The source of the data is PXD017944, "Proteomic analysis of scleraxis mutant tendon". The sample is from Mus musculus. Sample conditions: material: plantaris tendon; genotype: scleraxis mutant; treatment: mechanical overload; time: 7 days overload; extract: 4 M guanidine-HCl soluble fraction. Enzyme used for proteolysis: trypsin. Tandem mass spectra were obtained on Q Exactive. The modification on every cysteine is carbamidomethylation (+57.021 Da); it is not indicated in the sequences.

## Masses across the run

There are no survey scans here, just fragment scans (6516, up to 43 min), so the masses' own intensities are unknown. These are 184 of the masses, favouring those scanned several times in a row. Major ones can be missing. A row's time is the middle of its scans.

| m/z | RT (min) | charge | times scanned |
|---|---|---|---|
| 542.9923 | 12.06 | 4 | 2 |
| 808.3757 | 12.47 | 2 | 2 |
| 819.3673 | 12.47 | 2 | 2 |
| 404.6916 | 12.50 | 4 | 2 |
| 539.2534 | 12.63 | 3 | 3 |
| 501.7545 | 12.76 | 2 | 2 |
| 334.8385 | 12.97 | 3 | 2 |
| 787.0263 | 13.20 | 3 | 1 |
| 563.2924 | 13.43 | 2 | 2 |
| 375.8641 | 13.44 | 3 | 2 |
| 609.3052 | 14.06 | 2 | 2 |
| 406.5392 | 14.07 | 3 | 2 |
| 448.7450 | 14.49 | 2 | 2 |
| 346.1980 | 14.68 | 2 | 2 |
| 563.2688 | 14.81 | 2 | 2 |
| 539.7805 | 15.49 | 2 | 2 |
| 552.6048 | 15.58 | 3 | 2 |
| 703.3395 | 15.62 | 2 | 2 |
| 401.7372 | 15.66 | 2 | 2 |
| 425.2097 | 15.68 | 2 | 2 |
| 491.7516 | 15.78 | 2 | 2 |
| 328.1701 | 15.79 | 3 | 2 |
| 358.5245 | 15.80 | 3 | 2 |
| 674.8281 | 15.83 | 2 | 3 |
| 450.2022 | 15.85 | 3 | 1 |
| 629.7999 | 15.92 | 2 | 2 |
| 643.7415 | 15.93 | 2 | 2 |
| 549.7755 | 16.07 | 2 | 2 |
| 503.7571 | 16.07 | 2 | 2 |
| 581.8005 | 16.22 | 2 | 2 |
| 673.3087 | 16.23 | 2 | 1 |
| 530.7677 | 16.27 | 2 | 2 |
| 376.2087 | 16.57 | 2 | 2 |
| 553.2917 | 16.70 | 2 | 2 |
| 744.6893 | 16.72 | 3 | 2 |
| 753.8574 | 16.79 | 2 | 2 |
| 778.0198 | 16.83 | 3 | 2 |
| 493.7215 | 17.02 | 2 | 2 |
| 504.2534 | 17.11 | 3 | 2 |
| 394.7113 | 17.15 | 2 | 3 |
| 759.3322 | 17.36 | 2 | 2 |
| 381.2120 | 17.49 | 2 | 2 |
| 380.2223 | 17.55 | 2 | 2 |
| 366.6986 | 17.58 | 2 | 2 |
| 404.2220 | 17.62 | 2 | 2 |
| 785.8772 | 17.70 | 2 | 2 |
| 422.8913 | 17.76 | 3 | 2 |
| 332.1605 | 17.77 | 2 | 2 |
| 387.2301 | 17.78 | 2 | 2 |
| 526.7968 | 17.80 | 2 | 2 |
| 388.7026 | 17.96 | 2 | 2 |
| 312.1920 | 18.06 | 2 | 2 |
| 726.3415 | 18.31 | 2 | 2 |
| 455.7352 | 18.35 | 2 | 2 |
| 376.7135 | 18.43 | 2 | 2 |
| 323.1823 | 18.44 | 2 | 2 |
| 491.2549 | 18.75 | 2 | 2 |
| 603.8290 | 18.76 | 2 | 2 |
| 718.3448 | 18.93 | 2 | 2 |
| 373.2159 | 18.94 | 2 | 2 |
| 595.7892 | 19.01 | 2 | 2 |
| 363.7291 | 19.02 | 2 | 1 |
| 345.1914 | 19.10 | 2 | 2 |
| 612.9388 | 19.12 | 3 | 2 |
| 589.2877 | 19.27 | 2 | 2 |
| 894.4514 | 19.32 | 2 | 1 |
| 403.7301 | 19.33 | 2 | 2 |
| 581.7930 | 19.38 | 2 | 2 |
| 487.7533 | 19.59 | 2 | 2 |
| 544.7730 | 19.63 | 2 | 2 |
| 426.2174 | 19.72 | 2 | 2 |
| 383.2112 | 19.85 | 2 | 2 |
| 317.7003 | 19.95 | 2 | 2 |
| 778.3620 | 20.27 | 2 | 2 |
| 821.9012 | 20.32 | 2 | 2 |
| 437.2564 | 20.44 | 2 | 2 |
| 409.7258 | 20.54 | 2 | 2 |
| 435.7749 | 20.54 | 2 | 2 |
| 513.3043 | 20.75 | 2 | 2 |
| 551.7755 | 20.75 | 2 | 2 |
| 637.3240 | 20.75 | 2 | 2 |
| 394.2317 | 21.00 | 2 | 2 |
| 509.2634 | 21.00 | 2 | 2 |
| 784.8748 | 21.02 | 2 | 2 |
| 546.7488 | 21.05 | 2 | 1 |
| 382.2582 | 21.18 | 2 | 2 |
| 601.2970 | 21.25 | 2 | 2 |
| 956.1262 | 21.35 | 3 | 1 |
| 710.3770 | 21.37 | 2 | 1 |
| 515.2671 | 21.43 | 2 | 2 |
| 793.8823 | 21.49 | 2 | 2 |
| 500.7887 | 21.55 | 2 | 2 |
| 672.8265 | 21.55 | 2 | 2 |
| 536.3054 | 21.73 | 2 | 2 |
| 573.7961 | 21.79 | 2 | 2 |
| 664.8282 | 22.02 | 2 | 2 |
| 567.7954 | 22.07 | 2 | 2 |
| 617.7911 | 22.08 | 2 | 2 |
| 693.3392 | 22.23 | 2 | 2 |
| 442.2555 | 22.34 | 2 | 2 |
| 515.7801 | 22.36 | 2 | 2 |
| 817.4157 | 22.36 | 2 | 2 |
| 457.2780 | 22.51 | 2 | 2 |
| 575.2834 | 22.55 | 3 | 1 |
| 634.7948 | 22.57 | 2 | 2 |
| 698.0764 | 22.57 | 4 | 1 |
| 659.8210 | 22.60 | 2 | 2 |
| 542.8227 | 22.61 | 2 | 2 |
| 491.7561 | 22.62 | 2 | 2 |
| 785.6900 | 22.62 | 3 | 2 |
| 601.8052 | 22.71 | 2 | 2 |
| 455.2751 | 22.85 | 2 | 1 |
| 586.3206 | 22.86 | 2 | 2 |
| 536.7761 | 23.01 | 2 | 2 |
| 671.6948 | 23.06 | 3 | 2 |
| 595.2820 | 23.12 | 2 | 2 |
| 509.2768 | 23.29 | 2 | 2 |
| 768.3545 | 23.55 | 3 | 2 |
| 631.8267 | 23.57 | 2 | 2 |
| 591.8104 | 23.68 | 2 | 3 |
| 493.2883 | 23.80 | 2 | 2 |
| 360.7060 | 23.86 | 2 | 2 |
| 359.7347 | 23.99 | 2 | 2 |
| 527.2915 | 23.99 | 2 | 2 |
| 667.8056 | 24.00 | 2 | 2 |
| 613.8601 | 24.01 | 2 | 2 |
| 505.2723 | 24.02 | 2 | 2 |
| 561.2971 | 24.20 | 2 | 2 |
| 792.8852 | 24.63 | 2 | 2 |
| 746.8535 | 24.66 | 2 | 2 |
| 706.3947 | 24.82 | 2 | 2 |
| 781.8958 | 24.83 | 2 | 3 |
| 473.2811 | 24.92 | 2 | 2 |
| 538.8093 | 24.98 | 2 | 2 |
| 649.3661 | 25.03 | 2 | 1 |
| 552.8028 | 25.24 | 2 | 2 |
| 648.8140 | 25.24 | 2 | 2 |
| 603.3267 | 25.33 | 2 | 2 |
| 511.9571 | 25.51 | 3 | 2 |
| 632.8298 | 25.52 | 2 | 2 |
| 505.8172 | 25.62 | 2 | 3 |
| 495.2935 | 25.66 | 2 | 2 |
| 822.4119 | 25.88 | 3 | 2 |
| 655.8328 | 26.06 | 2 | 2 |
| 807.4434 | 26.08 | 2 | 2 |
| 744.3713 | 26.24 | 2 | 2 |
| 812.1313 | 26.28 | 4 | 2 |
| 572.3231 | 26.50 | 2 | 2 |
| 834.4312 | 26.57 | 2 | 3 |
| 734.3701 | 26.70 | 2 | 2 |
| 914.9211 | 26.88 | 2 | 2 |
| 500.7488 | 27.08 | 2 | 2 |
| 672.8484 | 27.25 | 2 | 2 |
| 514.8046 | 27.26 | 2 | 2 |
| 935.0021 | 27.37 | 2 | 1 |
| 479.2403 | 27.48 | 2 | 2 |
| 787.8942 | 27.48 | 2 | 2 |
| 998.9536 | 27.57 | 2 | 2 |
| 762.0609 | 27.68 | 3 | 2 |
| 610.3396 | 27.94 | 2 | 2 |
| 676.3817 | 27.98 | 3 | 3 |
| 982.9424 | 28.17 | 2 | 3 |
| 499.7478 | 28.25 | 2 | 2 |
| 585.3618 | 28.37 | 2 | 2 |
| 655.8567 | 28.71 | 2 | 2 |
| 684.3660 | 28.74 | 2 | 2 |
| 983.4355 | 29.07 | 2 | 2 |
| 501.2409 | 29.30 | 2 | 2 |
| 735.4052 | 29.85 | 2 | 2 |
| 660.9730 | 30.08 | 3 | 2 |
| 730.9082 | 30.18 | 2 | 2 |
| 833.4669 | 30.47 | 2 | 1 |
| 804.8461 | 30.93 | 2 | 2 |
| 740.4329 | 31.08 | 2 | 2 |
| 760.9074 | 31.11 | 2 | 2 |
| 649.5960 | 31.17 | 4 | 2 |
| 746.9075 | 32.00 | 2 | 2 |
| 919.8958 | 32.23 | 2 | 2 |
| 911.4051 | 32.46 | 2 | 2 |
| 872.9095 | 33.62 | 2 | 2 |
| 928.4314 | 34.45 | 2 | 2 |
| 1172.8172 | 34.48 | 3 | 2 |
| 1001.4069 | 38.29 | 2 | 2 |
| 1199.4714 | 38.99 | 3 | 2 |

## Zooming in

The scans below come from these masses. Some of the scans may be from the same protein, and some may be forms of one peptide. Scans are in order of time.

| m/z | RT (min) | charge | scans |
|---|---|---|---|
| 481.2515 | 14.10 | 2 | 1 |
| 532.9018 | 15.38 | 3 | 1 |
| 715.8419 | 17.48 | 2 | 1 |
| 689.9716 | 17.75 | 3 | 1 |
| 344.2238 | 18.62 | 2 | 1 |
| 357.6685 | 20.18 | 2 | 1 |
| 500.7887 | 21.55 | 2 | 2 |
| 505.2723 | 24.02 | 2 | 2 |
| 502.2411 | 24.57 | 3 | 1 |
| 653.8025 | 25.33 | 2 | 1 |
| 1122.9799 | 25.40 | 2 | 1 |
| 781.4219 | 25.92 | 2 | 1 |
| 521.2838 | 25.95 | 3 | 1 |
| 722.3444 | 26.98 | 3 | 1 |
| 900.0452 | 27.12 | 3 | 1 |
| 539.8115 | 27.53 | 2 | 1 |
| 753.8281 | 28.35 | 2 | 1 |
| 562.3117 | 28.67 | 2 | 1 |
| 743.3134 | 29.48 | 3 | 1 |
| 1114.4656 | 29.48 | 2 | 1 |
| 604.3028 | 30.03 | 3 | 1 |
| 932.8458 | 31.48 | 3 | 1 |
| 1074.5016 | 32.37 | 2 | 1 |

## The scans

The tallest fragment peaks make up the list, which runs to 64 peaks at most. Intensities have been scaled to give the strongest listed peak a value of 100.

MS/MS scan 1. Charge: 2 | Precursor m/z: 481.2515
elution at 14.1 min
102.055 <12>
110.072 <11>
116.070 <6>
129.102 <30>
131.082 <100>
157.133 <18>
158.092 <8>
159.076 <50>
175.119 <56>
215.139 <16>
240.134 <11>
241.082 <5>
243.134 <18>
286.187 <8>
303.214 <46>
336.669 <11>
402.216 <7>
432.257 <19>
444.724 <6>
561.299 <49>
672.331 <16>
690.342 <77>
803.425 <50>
Fragment annotation: immonium E (102.06); a2 (131.08); y1-NH3 (158.09); b2 (159.08); y1 (175.12); int(LE-CO) (215.14); int(LE) (243.13); y2-NH3 (286.19); y2 (303.21); y5-H2O++ (336.67); y6++ (402.22); y3 (432.26); y4 (561.30); y5-H2O (672.33); y5 (690.34); y6 (803.43)
Best hit: SALEEEKR
Estimated confidence: confident

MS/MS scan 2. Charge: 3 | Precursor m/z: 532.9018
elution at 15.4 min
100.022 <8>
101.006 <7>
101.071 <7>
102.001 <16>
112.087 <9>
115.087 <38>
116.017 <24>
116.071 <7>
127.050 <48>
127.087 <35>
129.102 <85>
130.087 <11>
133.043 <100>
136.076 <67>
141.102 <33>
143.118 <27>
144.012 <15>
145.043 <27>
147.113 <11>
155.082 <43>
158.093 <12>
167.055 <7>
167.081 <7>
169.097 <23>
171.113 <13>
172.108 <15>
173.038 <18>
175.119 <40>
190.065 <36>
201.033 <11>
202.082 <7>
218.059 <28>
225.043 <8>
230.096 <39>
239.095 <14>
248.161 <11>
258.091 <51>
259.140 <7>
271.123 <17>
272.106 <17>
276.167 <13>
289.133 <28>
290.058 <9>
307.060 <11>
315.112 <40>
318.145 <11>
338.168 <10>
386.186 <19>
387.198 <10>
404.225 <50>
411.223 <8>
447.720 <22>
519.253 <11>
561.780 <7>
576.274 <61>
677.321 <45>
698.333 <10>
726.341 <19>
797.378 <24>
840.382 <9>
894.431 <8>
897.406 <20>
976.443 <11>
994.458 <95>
Fragment annotation: immonium Q (101.07); immonium R-NH3 (112.09); int(GP-CO) (127.09); a1 (133.04); immonium Y (136.08); int(GP) (155.08); y1-NH3 (158.09); y1 (175.12); a2 (190.07); b2 (218.06); int(PC-CO) (230.10); int(PC) (258.09); y2-NH3 (259.14); y2 (276.17); int(CK) (289.13); b3 (315.11); int(PGY) (318.15); int(PCK) (386.19); y3-NH3 (387.20); y3 (404.23); y4 (519.25); y10++ (561.78); y5 (576.27); y6 (677.32); y7 (840.38); y8 (897.41); y9-H2O (976.44); y9 (994.46)
Best hit: CGPCKPGYTGDQTR
Estimated confidence: confident

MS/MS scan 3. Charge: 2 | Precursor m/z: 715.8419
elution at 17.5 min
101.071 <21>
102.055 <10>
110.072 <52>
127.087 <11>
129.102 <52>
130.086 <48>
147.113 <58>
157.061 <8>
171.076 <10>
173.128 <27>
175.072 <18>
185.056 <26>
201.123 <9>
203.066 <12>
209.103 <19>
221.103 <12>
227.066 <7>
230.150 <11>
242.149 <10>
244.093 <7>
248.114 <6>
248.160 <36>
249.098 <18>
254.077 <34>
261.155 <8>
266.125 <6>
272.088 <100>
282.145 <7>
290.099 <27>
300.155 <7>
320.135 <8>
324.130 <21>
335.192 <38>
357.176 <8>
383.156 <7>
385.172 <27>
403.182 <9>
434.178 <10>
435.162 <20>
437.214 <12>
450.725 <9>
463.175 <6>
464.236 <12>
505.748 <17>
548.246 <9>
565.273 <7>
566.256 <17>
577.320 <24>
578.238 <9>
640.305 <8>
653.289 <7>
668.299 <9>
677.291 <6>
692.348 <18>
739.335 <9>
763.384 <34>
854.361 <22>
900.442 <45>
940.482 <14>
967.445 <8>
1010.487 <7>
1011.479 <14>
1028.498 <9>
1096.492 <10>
Fragment annotation: immonium Q (101.07); immonium E (102.06); immonium H (110.07); y1-H2O (129.10); y1-NH3 (130.09); y1 (147.11); int(SI-CO) (173.13); a2 (175.07); b2-H2O (185.06); int(SI) (201.12); b2 (203.07); int(HA) (209.10); y2-H2O (230.15); int(IQ) (242.15); y2 (248.16); int(QH) (266.13); b3-H2O (272.09); b3 (290.10); int(ADL) (300.16); int(HAD) (324.13); y3 (335.19); b4-H2O (385.17); b4 (403.18); int(HADL) (437.21); y8++ (450.73); y4 (464.24); y9-H2O++ (505.75); y5 (577.32); a6 (640.31); b6 (668.30); y6 (692.35); b7 (739.34); y7 (763.38); b8 (854.36); y8 (900.44); b9 (967.45); y9-H2O (1010.49); y9-NH3 (1011.48); y9 (1028.50); b10 (1096.49)
Best hit: DSSIQHADLESTK
Estimated confidence: confident

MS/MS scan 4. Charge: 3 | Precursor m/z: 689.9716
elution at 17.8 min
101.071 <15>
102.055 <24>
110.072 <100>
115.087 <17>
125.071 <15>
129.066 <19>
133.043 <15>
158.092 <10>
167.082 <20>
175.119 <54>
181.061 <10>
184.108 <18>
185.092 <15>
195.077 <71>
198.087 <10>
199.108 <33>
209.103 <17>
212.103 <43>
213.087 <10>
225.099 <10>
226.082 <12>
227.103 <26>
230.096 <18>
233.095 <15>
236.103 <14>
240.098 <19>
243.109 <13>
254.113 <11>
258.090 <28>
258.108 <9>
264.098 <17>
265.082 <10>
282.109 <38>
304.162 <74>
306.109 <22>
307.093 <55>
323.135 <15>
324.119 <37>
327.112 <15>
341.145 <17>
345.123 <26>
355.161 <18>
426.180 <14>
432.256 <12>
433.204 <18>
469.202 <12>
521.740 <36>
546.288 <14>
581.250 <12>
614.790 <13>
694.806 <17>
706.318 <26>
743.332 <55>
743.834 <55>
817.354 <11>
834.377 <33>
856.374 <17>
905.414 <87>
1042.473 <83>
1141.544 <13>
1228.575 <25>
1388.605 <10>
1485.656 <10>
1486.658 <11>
Fragment annotation: immonium Q (101.07); immonium E (102.06); immonium H (110.07); immonium C(cam) (133.04); y1-NH3 (158.09); y1 (175.12); a2 (184.11); b2-NH3 (195.08); int(PE-CO) (199.11); int(HA) (209.10); b2 (212.10); int(PE) (227.10); int(PC-CO) (230.10); int(EQ-H2O) (240.10); int(QN) (243.11); int(PC) (258.09); int(EQ) (258.11); y2 (304.16); b3-H2O (323.14); b3-NH3 (324.12); int(PCS-H2O) (327.11); b3 (341.15); int(PCS) (345.12); int(PEQ) (355.16); y3 (433.20); b4 (469.20); y8++ (521.74); y4 (546.29); int(PCSVH) (581.25); y10++ (614.79); y11++ (694.81); y5 (706.32); y12++ (743.33); y12++ isotope (743.83); y6-NH3 (817.35); y6 (834.38); y7 (905.41); y8 (1042.47); y9 (1141.54); y10 (1228.58); y11 (1388.61); y12 (1485.66); y12 isotope (1486.66)
Best hit: NPEQNPCSVHAQCIEER
Estimated confidence: confident

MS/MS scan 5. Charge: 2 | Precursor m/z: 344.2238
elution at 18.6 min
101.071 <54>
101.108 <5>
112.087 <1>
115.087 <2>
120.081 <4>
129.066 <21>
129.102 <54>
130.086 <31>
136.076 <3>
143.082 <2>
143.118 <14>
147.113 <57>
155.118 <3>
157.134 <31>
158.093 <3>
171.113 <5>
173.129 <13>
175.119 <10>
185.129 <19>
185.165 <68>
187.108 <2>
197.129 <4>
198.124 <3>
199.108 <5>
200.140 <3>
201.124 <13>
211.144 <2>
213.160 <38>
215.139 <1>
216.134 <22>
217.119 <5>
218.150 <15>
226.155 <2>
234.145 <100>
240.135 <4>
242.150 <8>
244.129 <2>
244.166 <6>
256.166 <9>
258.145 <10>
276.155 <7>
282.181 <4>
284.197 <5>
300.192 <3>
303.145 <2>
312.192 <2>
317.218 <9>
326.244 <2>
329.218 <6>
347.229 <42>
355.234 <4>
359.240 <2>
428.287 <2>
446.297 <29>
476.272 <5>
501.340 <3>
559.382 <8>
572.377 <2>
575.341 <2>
Fragment annotation: a2 (101.07); immonium K (101.11); b2 (129.07); y1-H2O (129.10); y1-NH3 (130.09); y1 (147.11); int(AI-CO) (157.13); int(LS-CO) (173.13); int(AI) (185.13); int(IV-CO) (185.17); int(LS) (201.12); int(IV) (213.16); y4-NH3++ (215.14); y2-H2O (216.13); y2-NH3 (217.12); y2 (234.15); b3 (242.15); int(VLS-H2O) (282.18); int(AIV) (284.20); int(VLS) (300.19); int(IVL) (326.24); y3-H2O (329.22); y3 (347.23); y4-H2O (428.29); y4 (446.30); y5 (559.38)
Best hit: GAIVLSK
Estimated confidence: confident

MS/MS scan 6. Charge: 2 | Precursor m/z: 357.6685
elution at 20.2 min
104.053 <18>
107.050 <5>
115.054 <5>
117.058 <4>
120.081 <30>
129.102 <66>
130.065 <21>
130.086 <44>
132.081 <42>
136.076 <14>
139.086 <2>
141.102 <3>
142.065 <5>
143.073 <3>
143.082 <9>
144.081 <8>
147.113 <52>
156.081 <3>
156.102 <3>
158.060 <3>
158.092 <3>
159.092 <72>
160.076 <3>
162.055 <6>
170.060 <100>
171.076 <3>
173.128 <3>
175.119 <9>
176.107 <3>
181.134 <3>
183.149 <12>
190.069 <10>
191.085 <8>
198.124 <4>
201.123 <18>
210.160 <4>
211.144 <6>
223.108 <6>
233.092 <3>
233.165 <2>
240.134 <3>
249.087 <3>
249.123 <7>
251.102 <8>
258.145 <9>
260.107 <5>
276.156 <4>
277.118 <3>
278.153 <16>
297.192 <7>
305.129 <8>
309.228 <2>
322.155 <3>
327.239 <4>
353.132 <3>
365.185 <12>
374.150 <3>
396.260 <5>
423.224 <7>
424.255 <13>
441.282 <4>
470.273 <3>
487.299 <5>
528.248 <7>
Fragment annotation: none made
Best hit: no peptide assigned

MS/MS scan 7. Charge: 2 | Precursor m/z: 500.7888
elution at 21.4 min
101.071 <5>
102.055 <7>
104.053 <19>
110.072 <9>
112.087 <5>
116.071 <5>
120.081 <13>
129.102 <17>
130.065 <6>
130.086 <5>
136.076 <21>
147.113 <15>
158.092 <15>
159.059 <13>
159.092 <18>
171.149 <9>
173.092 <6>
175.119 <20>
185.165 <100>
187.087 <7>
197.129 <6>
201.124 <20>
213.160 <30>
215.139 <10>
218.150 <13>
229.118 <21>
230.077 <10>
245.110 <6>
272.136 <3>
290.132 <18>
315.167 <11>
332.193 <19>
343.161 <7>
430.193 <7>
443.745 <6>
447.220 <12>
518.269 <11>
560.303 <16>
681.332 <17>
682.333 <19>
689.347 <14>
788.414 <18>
Fragment annotation: immonium E (102.06); y1-H2O (129.10); y1-NH3 (130.09); y1 (147.11); a2 (185.17); y2-NH3 (201.12); b2 (213.16); y2 (218.15); int(VE) (229.12); int(DN) (230.08); y3-NH3 (315.17); y3 (332.19); int(IDN) (343.16); y4-NH3 (430.19); y4 (447.22); y5 (560.30); y6 (689.35); y7 (788.41)
Best hit: LVVEIDNAK
Estimated confidence: confident

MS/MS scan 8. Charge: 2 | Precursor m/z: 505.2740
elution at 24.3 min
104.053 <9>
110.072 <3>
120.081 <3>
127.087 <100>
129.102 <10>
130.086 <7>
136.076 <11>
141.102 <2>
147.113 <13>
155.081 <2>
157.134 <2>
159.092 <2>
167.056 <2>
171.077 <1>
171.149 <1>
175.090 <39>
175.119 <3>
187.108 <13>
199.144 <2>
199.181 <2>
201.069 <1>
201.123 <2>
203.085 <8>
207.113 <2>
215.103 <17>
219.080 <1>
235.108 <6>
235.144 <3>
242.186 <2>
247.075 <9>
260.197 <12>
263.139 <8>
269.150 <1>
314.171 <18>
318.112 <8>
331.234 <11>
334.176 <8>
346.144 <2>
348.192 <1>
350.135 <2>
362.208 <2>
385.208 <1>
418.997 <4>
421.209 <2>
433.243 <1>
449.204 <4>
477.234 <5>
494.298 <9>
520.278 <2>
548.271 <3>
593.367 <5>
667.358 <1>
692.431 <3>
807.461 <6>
Fragment annotation: none made
Best hit: none found

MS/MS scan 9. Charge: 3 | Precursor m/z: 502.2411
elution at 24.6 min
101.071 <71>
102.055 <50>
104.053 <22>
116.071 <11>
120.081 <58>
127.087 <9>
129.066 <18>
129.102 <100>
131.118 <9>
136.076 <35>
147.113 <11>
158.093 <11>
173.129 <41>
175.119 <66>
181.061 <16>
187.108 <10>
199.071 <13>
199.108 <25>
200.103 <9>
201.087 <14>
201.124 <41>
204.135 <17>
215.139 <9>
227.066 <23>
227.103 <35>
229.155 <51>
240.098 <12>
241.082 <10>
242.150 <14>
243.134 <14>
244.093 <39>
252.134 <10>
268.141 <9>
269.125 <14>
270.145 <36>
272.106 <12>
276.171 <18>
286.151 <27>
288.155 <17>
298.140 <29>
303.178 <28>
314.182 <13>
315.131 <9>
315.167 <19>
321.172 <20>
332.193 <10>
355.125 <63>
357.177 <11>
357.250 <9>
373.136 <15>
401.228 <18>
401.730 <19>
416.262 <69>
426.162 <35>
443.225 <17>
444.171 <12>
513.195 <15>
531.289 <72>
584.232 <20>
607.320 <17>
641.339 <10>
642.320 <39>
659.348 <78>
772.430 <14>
Fragment annotation: immonium Q (101.07); a1 (102.06); immonium M (104.05); y1-NH3 (158.09); y1 (175.12); b2-H2O (227.07); y2-NH3 (286.15); y2 (303.18); int(DQA) (315.13); y5-H2O++ (321.17); b3-H2O (355.13); int(IQD) (357.18); b3 (373.14); y3 (416.26); b4-H2O (426.16); b4 (444.17); y4 (531.29); y5-H2O (641.34); y5-NH3 (642.32); y5 (659.35); y6 (772.43)
Best hit: EDQAMSAIQDLQR
Estimated confidence: confident

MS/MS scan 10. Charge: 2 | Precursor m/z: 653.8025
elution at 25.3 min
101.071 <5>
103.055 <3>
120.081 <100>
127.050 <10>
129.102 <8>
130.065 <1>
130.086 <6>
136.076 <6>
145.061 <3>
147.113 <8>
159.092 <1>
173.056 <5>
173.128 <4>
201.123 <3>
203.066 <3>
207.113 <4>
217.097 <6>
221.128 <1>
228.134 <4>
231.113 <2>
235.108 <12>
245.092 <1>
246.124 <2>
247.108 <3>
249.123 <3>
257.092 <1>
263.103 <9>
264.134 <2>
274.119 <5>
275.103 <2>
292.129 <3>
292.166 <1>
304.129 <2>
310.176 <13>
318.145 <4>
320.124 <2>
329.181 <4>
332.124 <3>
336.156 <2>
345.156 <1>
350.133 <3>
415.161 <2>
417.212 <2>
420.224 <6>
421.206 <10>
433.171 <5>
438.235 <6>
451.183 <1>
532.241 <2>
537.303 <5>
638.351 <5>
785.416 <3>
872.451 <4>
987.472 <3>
Fragment annotation: immonium Q (101.07); immonium F (120.08); y1-H2O (129.10); y1-NH3 (130.09); immonium Y (136.08); a2 (145.06); y1 (147.11); b2 (173.06); int(TV-CO) (173.13); int(TV) (201.12); int(DS) (203.07); int(SF-CO) (207.11); int(SF-H2O) (217.10); int(FT-CO) (221.13); int(VQ) (228.13); int(FT-H2O) (231.11); int(SF) (235.11); int(FT) (249.12); int(DF) (263.10); a3 (292.13); y2-H2O (292.17); y2 (310.18); int(SFT-H2O) (318.15); b3 (320.12); int(TVQ) (329.18); int(FDS-H2O) (332.12); int(SFT) (336.16); int(FDS) (350.13); y3-H2O (420.22); y3-NH3 (421.21); y3 (438.24); int(DSFT) (451.18); y4 (537.30); y5 (638.35); y6 (785.42); y7 (872.45); y8 (987.47)
Best hit: GDFDSFTVQYK
Estimated confidence: confident

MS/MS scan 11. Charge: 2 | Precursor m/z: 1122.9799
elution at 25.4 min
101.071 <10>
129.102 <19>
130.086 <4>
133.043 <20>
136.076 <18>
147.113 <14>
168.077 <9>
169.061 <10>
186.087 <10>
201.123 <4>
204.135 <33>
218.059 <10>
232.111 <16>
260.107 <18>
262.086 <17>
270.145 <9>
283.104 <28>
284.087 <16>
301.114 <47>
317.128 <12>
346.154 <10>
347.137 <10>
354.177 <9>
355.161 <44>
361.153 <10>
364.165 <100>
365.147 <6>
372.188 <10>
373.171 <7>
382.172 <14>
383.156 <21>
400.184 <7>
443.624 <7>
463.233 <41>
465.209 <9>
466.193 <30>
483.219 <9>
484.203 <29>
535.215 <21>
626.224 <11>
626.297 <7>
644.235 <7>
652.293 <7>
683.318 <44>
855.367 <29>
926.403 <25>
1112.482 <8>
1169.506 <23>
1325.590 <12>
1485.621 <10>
Fragment annotation: a1 (101.07); y1-H2O (129.10); y1-NH3 (130.09); immonium C(cam) (133.04); immonium Y (136.08); y1 (147.11); b2-H2O (168.08); b2-NH3 (169.06); b2 (186.09); int(VT) (201.12); y2 (204.14); int(CG) (218.06); int(CV-CO) (232.11); int(CV) (260.11); int(TC) (262.09); b3-H2O (283.10); b3-NH3 (284.09); b3 (301.11); int(VCG) (317.13); y3-H2O (346.15); y3-NH3 (347.14); int(VTC) (361.15); y3 (364.17); a4 (372.19); int(GDVT) (373.17); b4-H2O (382.17); b4-NH3 (383.16); b4 (400.18); y4 (463.23); b5-H2O (483.22); b5-NH3 (484.20); y5 (626.30); b6-NH3 (644.24); y6 (683.32); y8 (855.37); y9 (926.40); y10 (1112.48); y11 (1169.51); y13 (1325.59); y14 (1485.62)
Best hit: QGDVTCVCGVGWAGDGYVCGK
Estimated confidence: confident

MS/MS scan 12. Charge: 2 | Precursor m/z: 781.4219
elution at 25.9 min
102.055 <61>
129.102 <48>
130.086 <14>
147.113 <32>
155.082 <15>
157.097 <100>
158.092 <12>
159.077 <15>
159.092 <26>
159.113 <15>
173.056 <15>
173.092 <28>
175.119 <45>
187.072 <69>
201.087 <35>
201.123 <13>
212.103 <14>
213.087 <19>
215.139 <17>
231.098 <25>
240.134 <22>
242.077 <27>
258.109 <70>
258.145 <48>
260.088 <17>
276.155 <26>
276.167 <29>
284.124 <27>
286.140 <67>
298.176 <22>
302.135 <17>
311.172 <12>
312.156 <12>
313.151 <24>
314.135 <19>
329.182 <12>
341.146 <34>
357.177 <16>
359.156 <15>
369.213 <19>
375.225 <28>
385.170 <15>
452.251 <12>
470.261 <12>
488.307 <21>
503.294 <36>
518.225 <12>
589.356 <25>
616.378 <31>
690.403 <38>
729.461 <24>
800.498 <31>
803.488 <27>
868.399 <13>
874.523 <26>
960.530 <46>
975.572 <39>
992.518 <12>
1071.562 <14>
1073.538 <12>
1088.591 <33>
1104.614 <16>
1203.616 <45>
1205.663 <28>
Fragment annotation: immonium E (102.06); a2 (129.10); y1-NH3 (130.09); y1 (147.11); b2 (157.10); int(GEA) (258.11); a3 (258.15); y2 (276.16); int(EAT-H2O) (284.12); b3 (286.14); int(EAT) (302.14); a4 (329.18); b4 (357.18); int(GEAT) (359.16); y3 (375.23); y4 (488.31); y5 (589.36); y6 (690.40); y7 (803.49); y8 (874.52); y9 (975.57); y10 (1104.61); y11 (1205.66)
Best hit: VGEATETALTTLVEK
Estimated confidence: confident

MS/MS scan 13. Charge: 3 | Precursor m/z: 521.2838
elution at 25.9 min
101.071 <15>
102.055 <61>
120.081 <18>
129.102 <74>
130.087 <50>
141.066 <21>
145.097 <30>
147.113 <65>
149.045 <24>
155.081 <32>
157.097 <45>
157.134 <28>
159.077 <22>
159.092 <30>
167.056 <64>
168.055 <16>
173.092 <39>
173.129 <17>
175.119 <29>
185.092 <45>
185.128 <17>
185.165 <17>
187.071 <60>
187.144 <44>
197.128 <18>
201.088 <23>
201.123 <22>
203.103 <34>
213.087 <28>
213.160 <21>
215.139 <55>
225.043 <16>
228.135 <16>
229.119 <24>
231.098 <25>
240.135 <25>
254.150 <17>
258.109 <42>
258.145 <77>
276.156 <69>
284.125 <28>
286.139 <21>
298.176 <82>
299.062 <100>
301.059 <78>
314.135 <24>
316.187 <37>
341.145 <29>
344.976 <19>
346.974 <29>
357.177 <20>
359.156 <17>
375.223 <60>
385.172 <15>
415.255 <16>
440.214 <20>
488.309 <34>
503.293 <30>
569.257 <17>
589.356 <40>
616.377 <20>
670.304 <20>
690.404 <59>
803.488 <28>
The same neutral mass as scan 12, in a different charge state and at about the same time. Shared peaks include scan 12's b4, y1, y2, y3, y4, y5, y6 and y7.
Fragment annotation: immonium E (102.06); a2 (129.10); y1-NH3 (130.09); y1 (147.11); b2 (157.10); int(GEA) (258.11); a3 (258.15); y2 (276.16); b3 (286.14); int(LTT-H2O) (298.18); int(LTT) (316.19); b4 (357.18); int(GEAT) (359.16); y3 (375.22); int(TTLV) (415.26); b5-H2O (440.21); y4 (488.31); b6-H2O (569.26); y5 (589.36); b7-H2O (670.30); y6 (690.40); y7 (803.49)
Best hit: VGEATETALTTLVEK
Estimated confidence: confident

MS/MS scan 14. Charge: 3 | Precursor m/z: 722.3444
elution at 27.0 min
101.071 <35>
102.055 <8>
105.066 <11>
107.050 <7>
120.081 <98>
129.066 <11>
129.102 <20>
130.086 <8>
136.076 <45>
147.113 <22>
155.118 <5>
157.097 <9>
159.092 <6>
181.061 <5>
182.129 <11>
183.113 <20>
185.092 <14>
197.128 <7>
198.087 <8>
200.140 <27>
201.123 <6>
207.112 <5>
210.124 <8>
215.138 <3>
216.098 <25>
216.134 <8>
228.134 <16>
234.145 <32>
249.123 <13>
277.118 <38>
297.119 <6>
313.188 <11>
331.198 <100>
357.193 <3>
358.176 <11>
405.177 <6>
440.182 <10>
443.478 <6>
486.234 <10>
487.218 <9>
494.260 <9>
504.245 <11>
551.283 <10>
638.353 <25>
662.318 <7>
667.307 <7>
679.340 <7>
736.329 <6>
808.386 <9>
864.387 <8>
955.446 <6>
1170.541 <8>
Fragment annotation: a1 (101.07); immonium E (102.06); immonium F (120.08); y1-H2O (129.10); y1-NH3 (130.09); immonium Y (136.08); y1 (147.11); y3-H2O++ (157.10); int(IS-H2O) (183.11); int(PS) (185.09); int(SQ-H2O) (198.09); a2 (200.14); int(IS) (201.12); b2-H2O (210.12); int(SQ) (216.10); y2-H2O (216.13); b2 (228.13); y2 (234.15); int(FE-CO) (249.12); int(FE) (277.12); y3-H2O (313.19); y3 (331.20); b3-H2O (357.19); b3-NH3 (358.18); int(QFE) (405.18); int(FEY) (440.18); b4-H2O (486.23); b4-NH3 (487.22); y4 (494.26); b4 (504.25); y5 (551.28); y6-NH3 (662.32); b5 (667.31); y6 (679.34); b6-H2O (736.33); y7 (808.39); b7-H2O (864.39); y8 (955.45); y10 (1170.54)
Best hit: QVFEYSQISQFEQGYPSK
Estimated confidence: confident

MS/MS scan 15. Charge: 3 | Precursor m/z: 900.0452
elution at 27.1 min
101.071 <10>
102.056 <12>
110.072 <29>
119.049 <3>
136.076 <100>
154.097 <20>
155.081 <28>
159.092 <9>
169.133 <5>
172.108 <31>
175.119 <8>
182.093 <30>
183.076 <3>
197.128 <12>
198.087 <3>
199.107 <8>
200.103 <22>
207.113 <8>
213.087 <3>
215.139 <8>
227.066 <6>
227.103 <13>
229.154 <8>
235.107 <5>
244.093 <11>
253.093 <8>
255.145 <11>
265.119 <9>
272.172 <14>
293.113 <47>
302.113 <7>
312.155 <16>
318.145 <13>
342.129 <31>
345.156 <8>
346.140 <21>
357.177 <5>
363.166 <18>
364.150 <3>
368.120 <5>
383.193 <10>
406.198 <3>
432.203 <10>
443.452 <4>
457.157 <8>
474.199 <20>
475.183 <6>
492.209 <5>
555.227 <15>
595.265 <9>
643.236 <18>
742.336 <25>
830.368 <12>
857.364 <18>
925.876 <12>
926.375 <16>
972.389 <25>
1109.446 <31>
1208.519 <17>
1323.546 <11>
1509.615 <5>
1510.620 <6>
Fragment annotation: a1 (101.07); immonium E (102.06); immonium H (110.07); immonium Y (136.08); immonium W (159.09); a2 (172.11); y1 (175.12); b2-H2O (182.09); b2-NH3 (183.08); int(PE-CO) (199.11); b2 (200.10); int(AY-CO) (207.11); int(DP) (213.09); int(PE) (227.10); int(AY) (235.11); int(QD) (244.09); int(HD) (253.09); y2-NH3 (255.15); int(YE-CO) (265.12); y2 (272.17); int(YE) (293.11); int(DW) (302.11); int(DPE) (342.13); b3-H2O (345.16); b3-NH3 (346.14); int(IQD) (357.18); b3 (363.17); int(AYE) (364.15); int(HDD) (368.12); int(YEI) (406.20); y3 (432.20); int(DPED) (457.16); b4-H2O (474.20); b4-NH3 (475.18); b4 (492.21); y8++ (555.23); y4 (595.27); int(PEDWD) (643.24); y5 (742.34); b7-H2O (830.37); y6 (857.36); y14++ (925.88); y14++ isotope (926.38); y7 (972.39); y8 (1109.45); y9 (1208.52); y10 (1323.55); y11 (1509.62); y11 isotope (1510.62)
Best hit: QAYEIQDPEDWDVHDDFYCPR
Estimated confidence: confident

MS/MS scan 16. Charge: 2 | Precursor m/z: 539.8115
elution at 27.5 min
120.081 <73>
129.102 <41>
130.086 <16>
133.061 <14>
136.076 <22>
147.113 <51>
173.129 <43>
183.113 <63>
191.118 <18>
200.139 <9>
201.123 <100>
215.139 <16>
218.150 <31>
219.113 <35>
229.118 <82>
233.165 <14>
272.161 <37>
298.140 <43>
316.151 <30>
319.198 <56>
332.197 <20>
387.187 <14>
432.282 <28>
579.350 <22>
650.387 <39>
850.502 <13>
Fragment annotation: immonium F (120.08); y1-H2O (129.10); y1-NH3 (130.09); y1 (147.11); int(AF-CO) (191.12); y2-H2O (200.14); a2 (201.12); int(LT) (215.14); y2 (218.15); int(AF) (219.11); b2 (229.12); int(SLA) (272.16); b3-H2O (298.14); b3 (316.15); y3 (319.20); int(LAF) (332.20); int(DSLA) (387.19); y4 (432.28); y5 (579.35); y6 (650.39); y8 (850.50)
Best hit: LDSLAFLTAK
Estimated confidence: confident

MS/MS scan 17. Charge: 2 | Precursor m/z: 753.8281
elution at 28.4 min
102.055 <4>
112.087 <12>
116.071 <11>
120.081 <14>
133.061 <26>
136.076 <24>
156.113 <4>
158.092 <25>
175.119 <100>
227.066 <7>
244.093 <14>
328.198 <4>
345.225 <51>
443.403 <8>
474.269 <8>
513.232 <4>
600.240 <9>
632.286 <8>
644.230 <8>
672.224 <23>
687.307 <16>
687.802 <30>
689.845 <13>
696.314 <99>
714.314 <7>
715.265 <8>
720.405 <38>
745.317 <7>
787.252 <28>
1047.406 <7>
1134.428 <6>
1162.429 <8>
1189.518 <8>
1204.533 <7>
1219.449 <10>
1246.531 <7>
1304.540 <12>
Fragment annotation: immonium E (102.06); immonium R-NH3 (112.09); immonium F (120.08); immonium Y (136.08); y1-NH3 (158.09); y1 (175.12); b2-NH3 (227.07); b2 (244.09); y3-NH3 (328.20); y3 (345.23); y4 (474.27); y11++ (632.29); a6 (644.23); b6 (672.22); y12-H2O++ (687.31); y12-NH3++ (687.80); y12++ (696.31); y6 (720.41); p-NH3++ (745.32); b7 (787.25); a10 (1134.43); b10 (1162.43); y10-NH3 (1189.52); b11 (1219.45); y11-NH3 (1246.53)
Best hit: DQGGYEDFVEGLR, carrying a sodium ion in place of a proton (+21.982 Da) at an undetermined site
Estimated confidence: probable

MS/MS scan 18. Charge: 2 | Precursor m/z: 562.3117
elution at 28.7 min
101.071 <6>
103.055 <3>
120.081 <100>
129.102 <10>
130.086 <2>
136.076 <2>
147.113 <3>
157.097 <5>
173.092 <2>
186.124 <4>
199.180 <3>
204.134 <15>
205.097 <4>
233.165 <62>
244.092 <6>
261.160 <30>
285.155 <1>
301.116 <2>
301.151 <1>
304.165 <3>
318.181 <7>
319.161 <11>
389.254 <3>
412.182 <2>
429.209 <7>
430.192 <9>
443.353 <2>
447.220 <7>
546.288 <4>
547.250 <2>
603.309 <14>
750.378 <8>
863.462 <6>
Fragment annotation: immonium Q (101.07); immonium F (120.08); y1-H2O (129.10); y1-NH3 (130.09); y1 (147.11); int(GV) (157.10); y2-H2O (186.12); y2 (204.13); int(FG) (205.10); a2 (233.17); int(QD) (244.09); b2 (261.16); int(GVQ) (285.16); int(QDG) (301.12); y3-H2O (301.15); int(FGV) (304.17); int(LFG) (318.18); y3 (319.16); y4-H2O (429.21); y4-NH3 (430.19); y4 (447.22); y5 (546.29); y6 (603.31); y7 (750.38); y8 (863.46)
Best hit: FLLFGVQDGK
Estimated confidence: confident

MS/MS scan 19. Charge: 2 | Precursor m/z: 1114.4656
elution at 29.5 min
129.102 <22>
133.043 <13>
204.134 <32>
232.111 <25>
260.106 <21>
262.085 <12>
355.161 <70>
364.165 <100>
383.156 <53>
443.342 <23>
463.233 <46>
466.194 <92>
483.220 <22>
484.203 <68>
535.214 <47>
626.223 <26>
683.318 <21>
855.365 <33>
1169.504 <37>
Against scan 11, the neutral mass is about 17.03 Da lighter. Recurring here: scan 11's y2, y3, y4, y6, y8 and y11. Shifted by that mass: that scan's b4 to 383.16.
Fragment annotation: y1-H2O (129.10); immonium C(cam) (133.04); y2 (204.13); int(CV-CO) (232.11); int(CV) (260.11); int(TC) (262.09); a4 (355.16); y3 (364.17); b4 (383.16); y4 (463.23); b5-H2O (466.19); b5 (484.20); b6-H2O (626.22); y6 (683.32); y8 (855.37); y11 (1169.50)
Best hit: (pyro)-QGDVTCVCGVGWAGDGYVCGK
Estimated confidence: probable

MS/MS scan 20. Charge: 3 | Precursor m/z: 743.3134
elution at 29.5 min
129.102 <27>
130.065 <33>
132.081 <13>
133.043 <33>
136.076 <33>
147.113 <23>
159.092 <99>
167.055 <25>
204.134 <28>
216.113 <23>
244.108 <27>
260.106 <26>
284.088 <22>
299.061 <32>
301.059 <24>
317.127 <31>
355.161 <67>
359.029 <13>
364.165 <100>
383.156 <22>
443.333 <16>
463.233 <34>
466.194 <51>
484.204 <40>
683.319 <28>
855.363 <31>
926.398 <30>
The same neutral mass as scan 19, at another charge and at about the same time. Recurring here: that scan's b4, b5, y2, y3, y4, y6 and y8.
Fragment annotation: y1-H2O (129.10); immonium C(cam) (133.04); immonium Y (136.08); y1 (147.11); immonium W (159.09); y2 (204.13); int(GW-CO) (216.11); int(GW) (244.11); int(CV) (260.11); b3 (284.09); int(VCG) (317.13); a4 (355.16); y3 (364.17); b4 (383.16); y4 (463.23); b5-H2O (466.19); b5 (484.20); y6 (683.32); y8 (855.36); y9 (926.40)
Best hit: (pyro)-QGDVTCVCGVGWAGDGYVCGK
Estimated confidence: confident

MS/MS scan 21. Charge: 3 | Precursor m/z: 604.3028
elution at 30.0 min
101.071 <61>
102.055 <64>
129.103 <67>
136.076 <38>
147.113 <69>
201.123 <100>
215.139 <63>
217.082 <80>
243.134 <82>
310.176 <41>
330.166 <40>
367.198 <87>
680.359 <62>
Fragment annotation: immonium Q (101.07); immonium E (102.06); y1-H2O (129.10); immonium Y (136.08); y1 (147.11); int(SL) (201.12); a2 (215.14); int(ES) (217.08); b2 (243.13); y2 (310.18); b3 (330.17); y3 (367.20); y6 (680.36)
Best hit: LESELCSLQAALEGYK
Estimated confidence: probable

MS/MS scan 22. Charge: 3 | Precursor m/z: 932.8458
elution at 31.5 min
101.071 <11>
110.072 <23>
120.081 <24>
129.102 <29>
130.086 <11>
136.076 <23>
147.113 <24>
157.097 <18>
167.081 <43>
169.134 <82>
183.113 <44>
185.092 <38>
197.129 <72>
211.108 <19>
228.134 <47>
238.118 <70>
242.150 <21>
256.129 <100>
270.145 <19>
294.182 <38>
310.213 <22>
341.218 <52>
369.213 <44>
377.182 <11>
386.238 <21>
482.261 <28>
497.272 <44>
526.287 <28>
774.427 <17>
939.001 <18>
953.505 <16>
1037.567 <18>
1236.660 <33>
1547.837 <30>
Fragment annotation: immonium Q (101.07); immonium H (110.07); immonium F (120.08); y1-H2O (129.10); y1-NH3 (130.09); immonium Y (136.08); y1 (147.11); b2-NH3 (211.11); b2 (228.13); int(PSA-H2O) (238.12); int(PSA) (256.13); y2 (294.18); int(PVL) (310.21); int(PSAL) (369.21); y4 (482.26); int(PSALQ) (497.27); int(PVLTD) (526.29); y13++ (774.43); y16++ (939.00); y10 (1236.66); y13 (1547.84)
Best hit: LNPSALQPVLTDPTLHEVYLISTFK
Estimated confidence: probable

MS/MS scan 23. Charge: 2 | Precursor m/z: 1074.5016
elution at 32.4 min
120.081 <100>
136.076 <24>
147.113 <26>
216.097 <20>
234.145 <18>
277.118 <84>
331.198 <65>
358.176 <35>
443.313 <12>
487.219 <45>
Against scan 14, the neutral mass is about 17.02 Da lighter. The peaks in common include that scan's y1, y2 and y3. Moved by the same mass: scan 14's b4 to 487.22.
Fragment annotation: immonium F (120.08); immonium Y (136.08); y1 (147.11); int(SQ) (216.10); y2 (234.15); int(FE) (277.12); y3 (331.20); b3 (358.18); b4 (487.22)
Best hit: (pyro)-QVFEYSQISQFEQGYPSK
Estimated confidence: probable

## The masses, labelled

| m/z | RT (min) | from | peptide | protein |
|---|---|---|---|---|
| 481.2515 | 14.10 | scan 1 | SALEEEKR | Myoc |
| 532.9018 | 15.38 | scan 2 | CGPCKPGYTGDQTR | Thbs4 |
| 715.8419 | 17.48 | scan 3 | DSSIQHADLESTK | Myoc |
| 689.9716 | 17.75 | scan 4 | NPEQNPCSVHAQCIEER | Thbs4 |
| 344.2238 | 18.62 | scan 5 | GAIVLSK | Myoc |
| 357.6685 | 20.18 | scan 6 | unassigned | - |
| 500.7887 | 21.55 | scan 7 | LVVEIDNAK | - |
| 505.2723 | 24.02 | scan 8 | unassigned | - |
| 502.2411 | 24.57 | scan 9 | EDQAMSAIQDLQR | Myoc |
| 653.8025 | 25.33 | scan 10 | GDFDSFTVQYK | Tnxb |
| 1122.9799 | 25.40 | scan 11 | QGDVTCVCGVGWAGDGYVCGK | Thbs4 |
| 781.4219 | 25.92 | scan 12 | VGEATETALTTLVEK | Atp2a1 |
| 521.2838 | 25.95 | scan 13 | VGEATETALTTLVEK | Atp2a1 |
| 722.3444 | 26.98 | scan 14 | QVFEYSQISQFEQGYPSK | Myoc |
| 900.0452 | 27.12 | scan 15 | QAYEIQDPEDWDVHDDFYCPR | Kera |
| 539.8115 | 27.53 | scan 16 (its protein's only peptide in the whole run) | LDSLAFLTAK | Nrap (rests on one peptide) |
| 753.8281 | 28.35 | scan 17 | DQGGYEDFVEGLR plus a sodium ion in place of a proton (+21.982 Da), site not determined | Myl1 |
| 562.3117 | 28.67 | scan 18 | FLLFGVQDGK | Tnxb |
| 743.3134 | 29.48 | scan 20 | (pyro)-QGDVTCVCGVGWAGDGYVCGK | Thbs4 |
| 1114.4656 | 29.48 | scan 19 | (pyro)-QGDVTCVCGVGWAGDGYVCGK | Thbs4 |
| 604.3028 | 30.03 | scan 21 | LESELCSLQAALEGYK | - |
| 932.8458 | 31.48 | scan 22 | LNPSALQPVLTDPTLHEVYLISTFK | Thbs4 |
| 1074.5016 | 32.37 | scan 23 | (pyro)-QVFEYSQISQFEQGYPSK | Myoc |

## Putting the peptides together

- Scans 1, 3, 5, 9, 14 and 23: 5 peptides of Myocilin (Myoc, O70624). These scans cover residues 50-75, 136-143, 283-300 and 385-391 of its 490 residues.
- Scans 2, 4, 11, 19, 20 and 22: 4 peptides of Thrombospondin-4 (Thbs4, Q9Z1T2). These scans cover residues 43-67, 405-418 and 428-465 of its 963 residues.
- Scans 10 and 18: 2 peptides of Tenascin XB (Tnxb, A0A5F8MPH8). These scans cover residues 1728-1738 and 1966-1975 of its 4356 residues.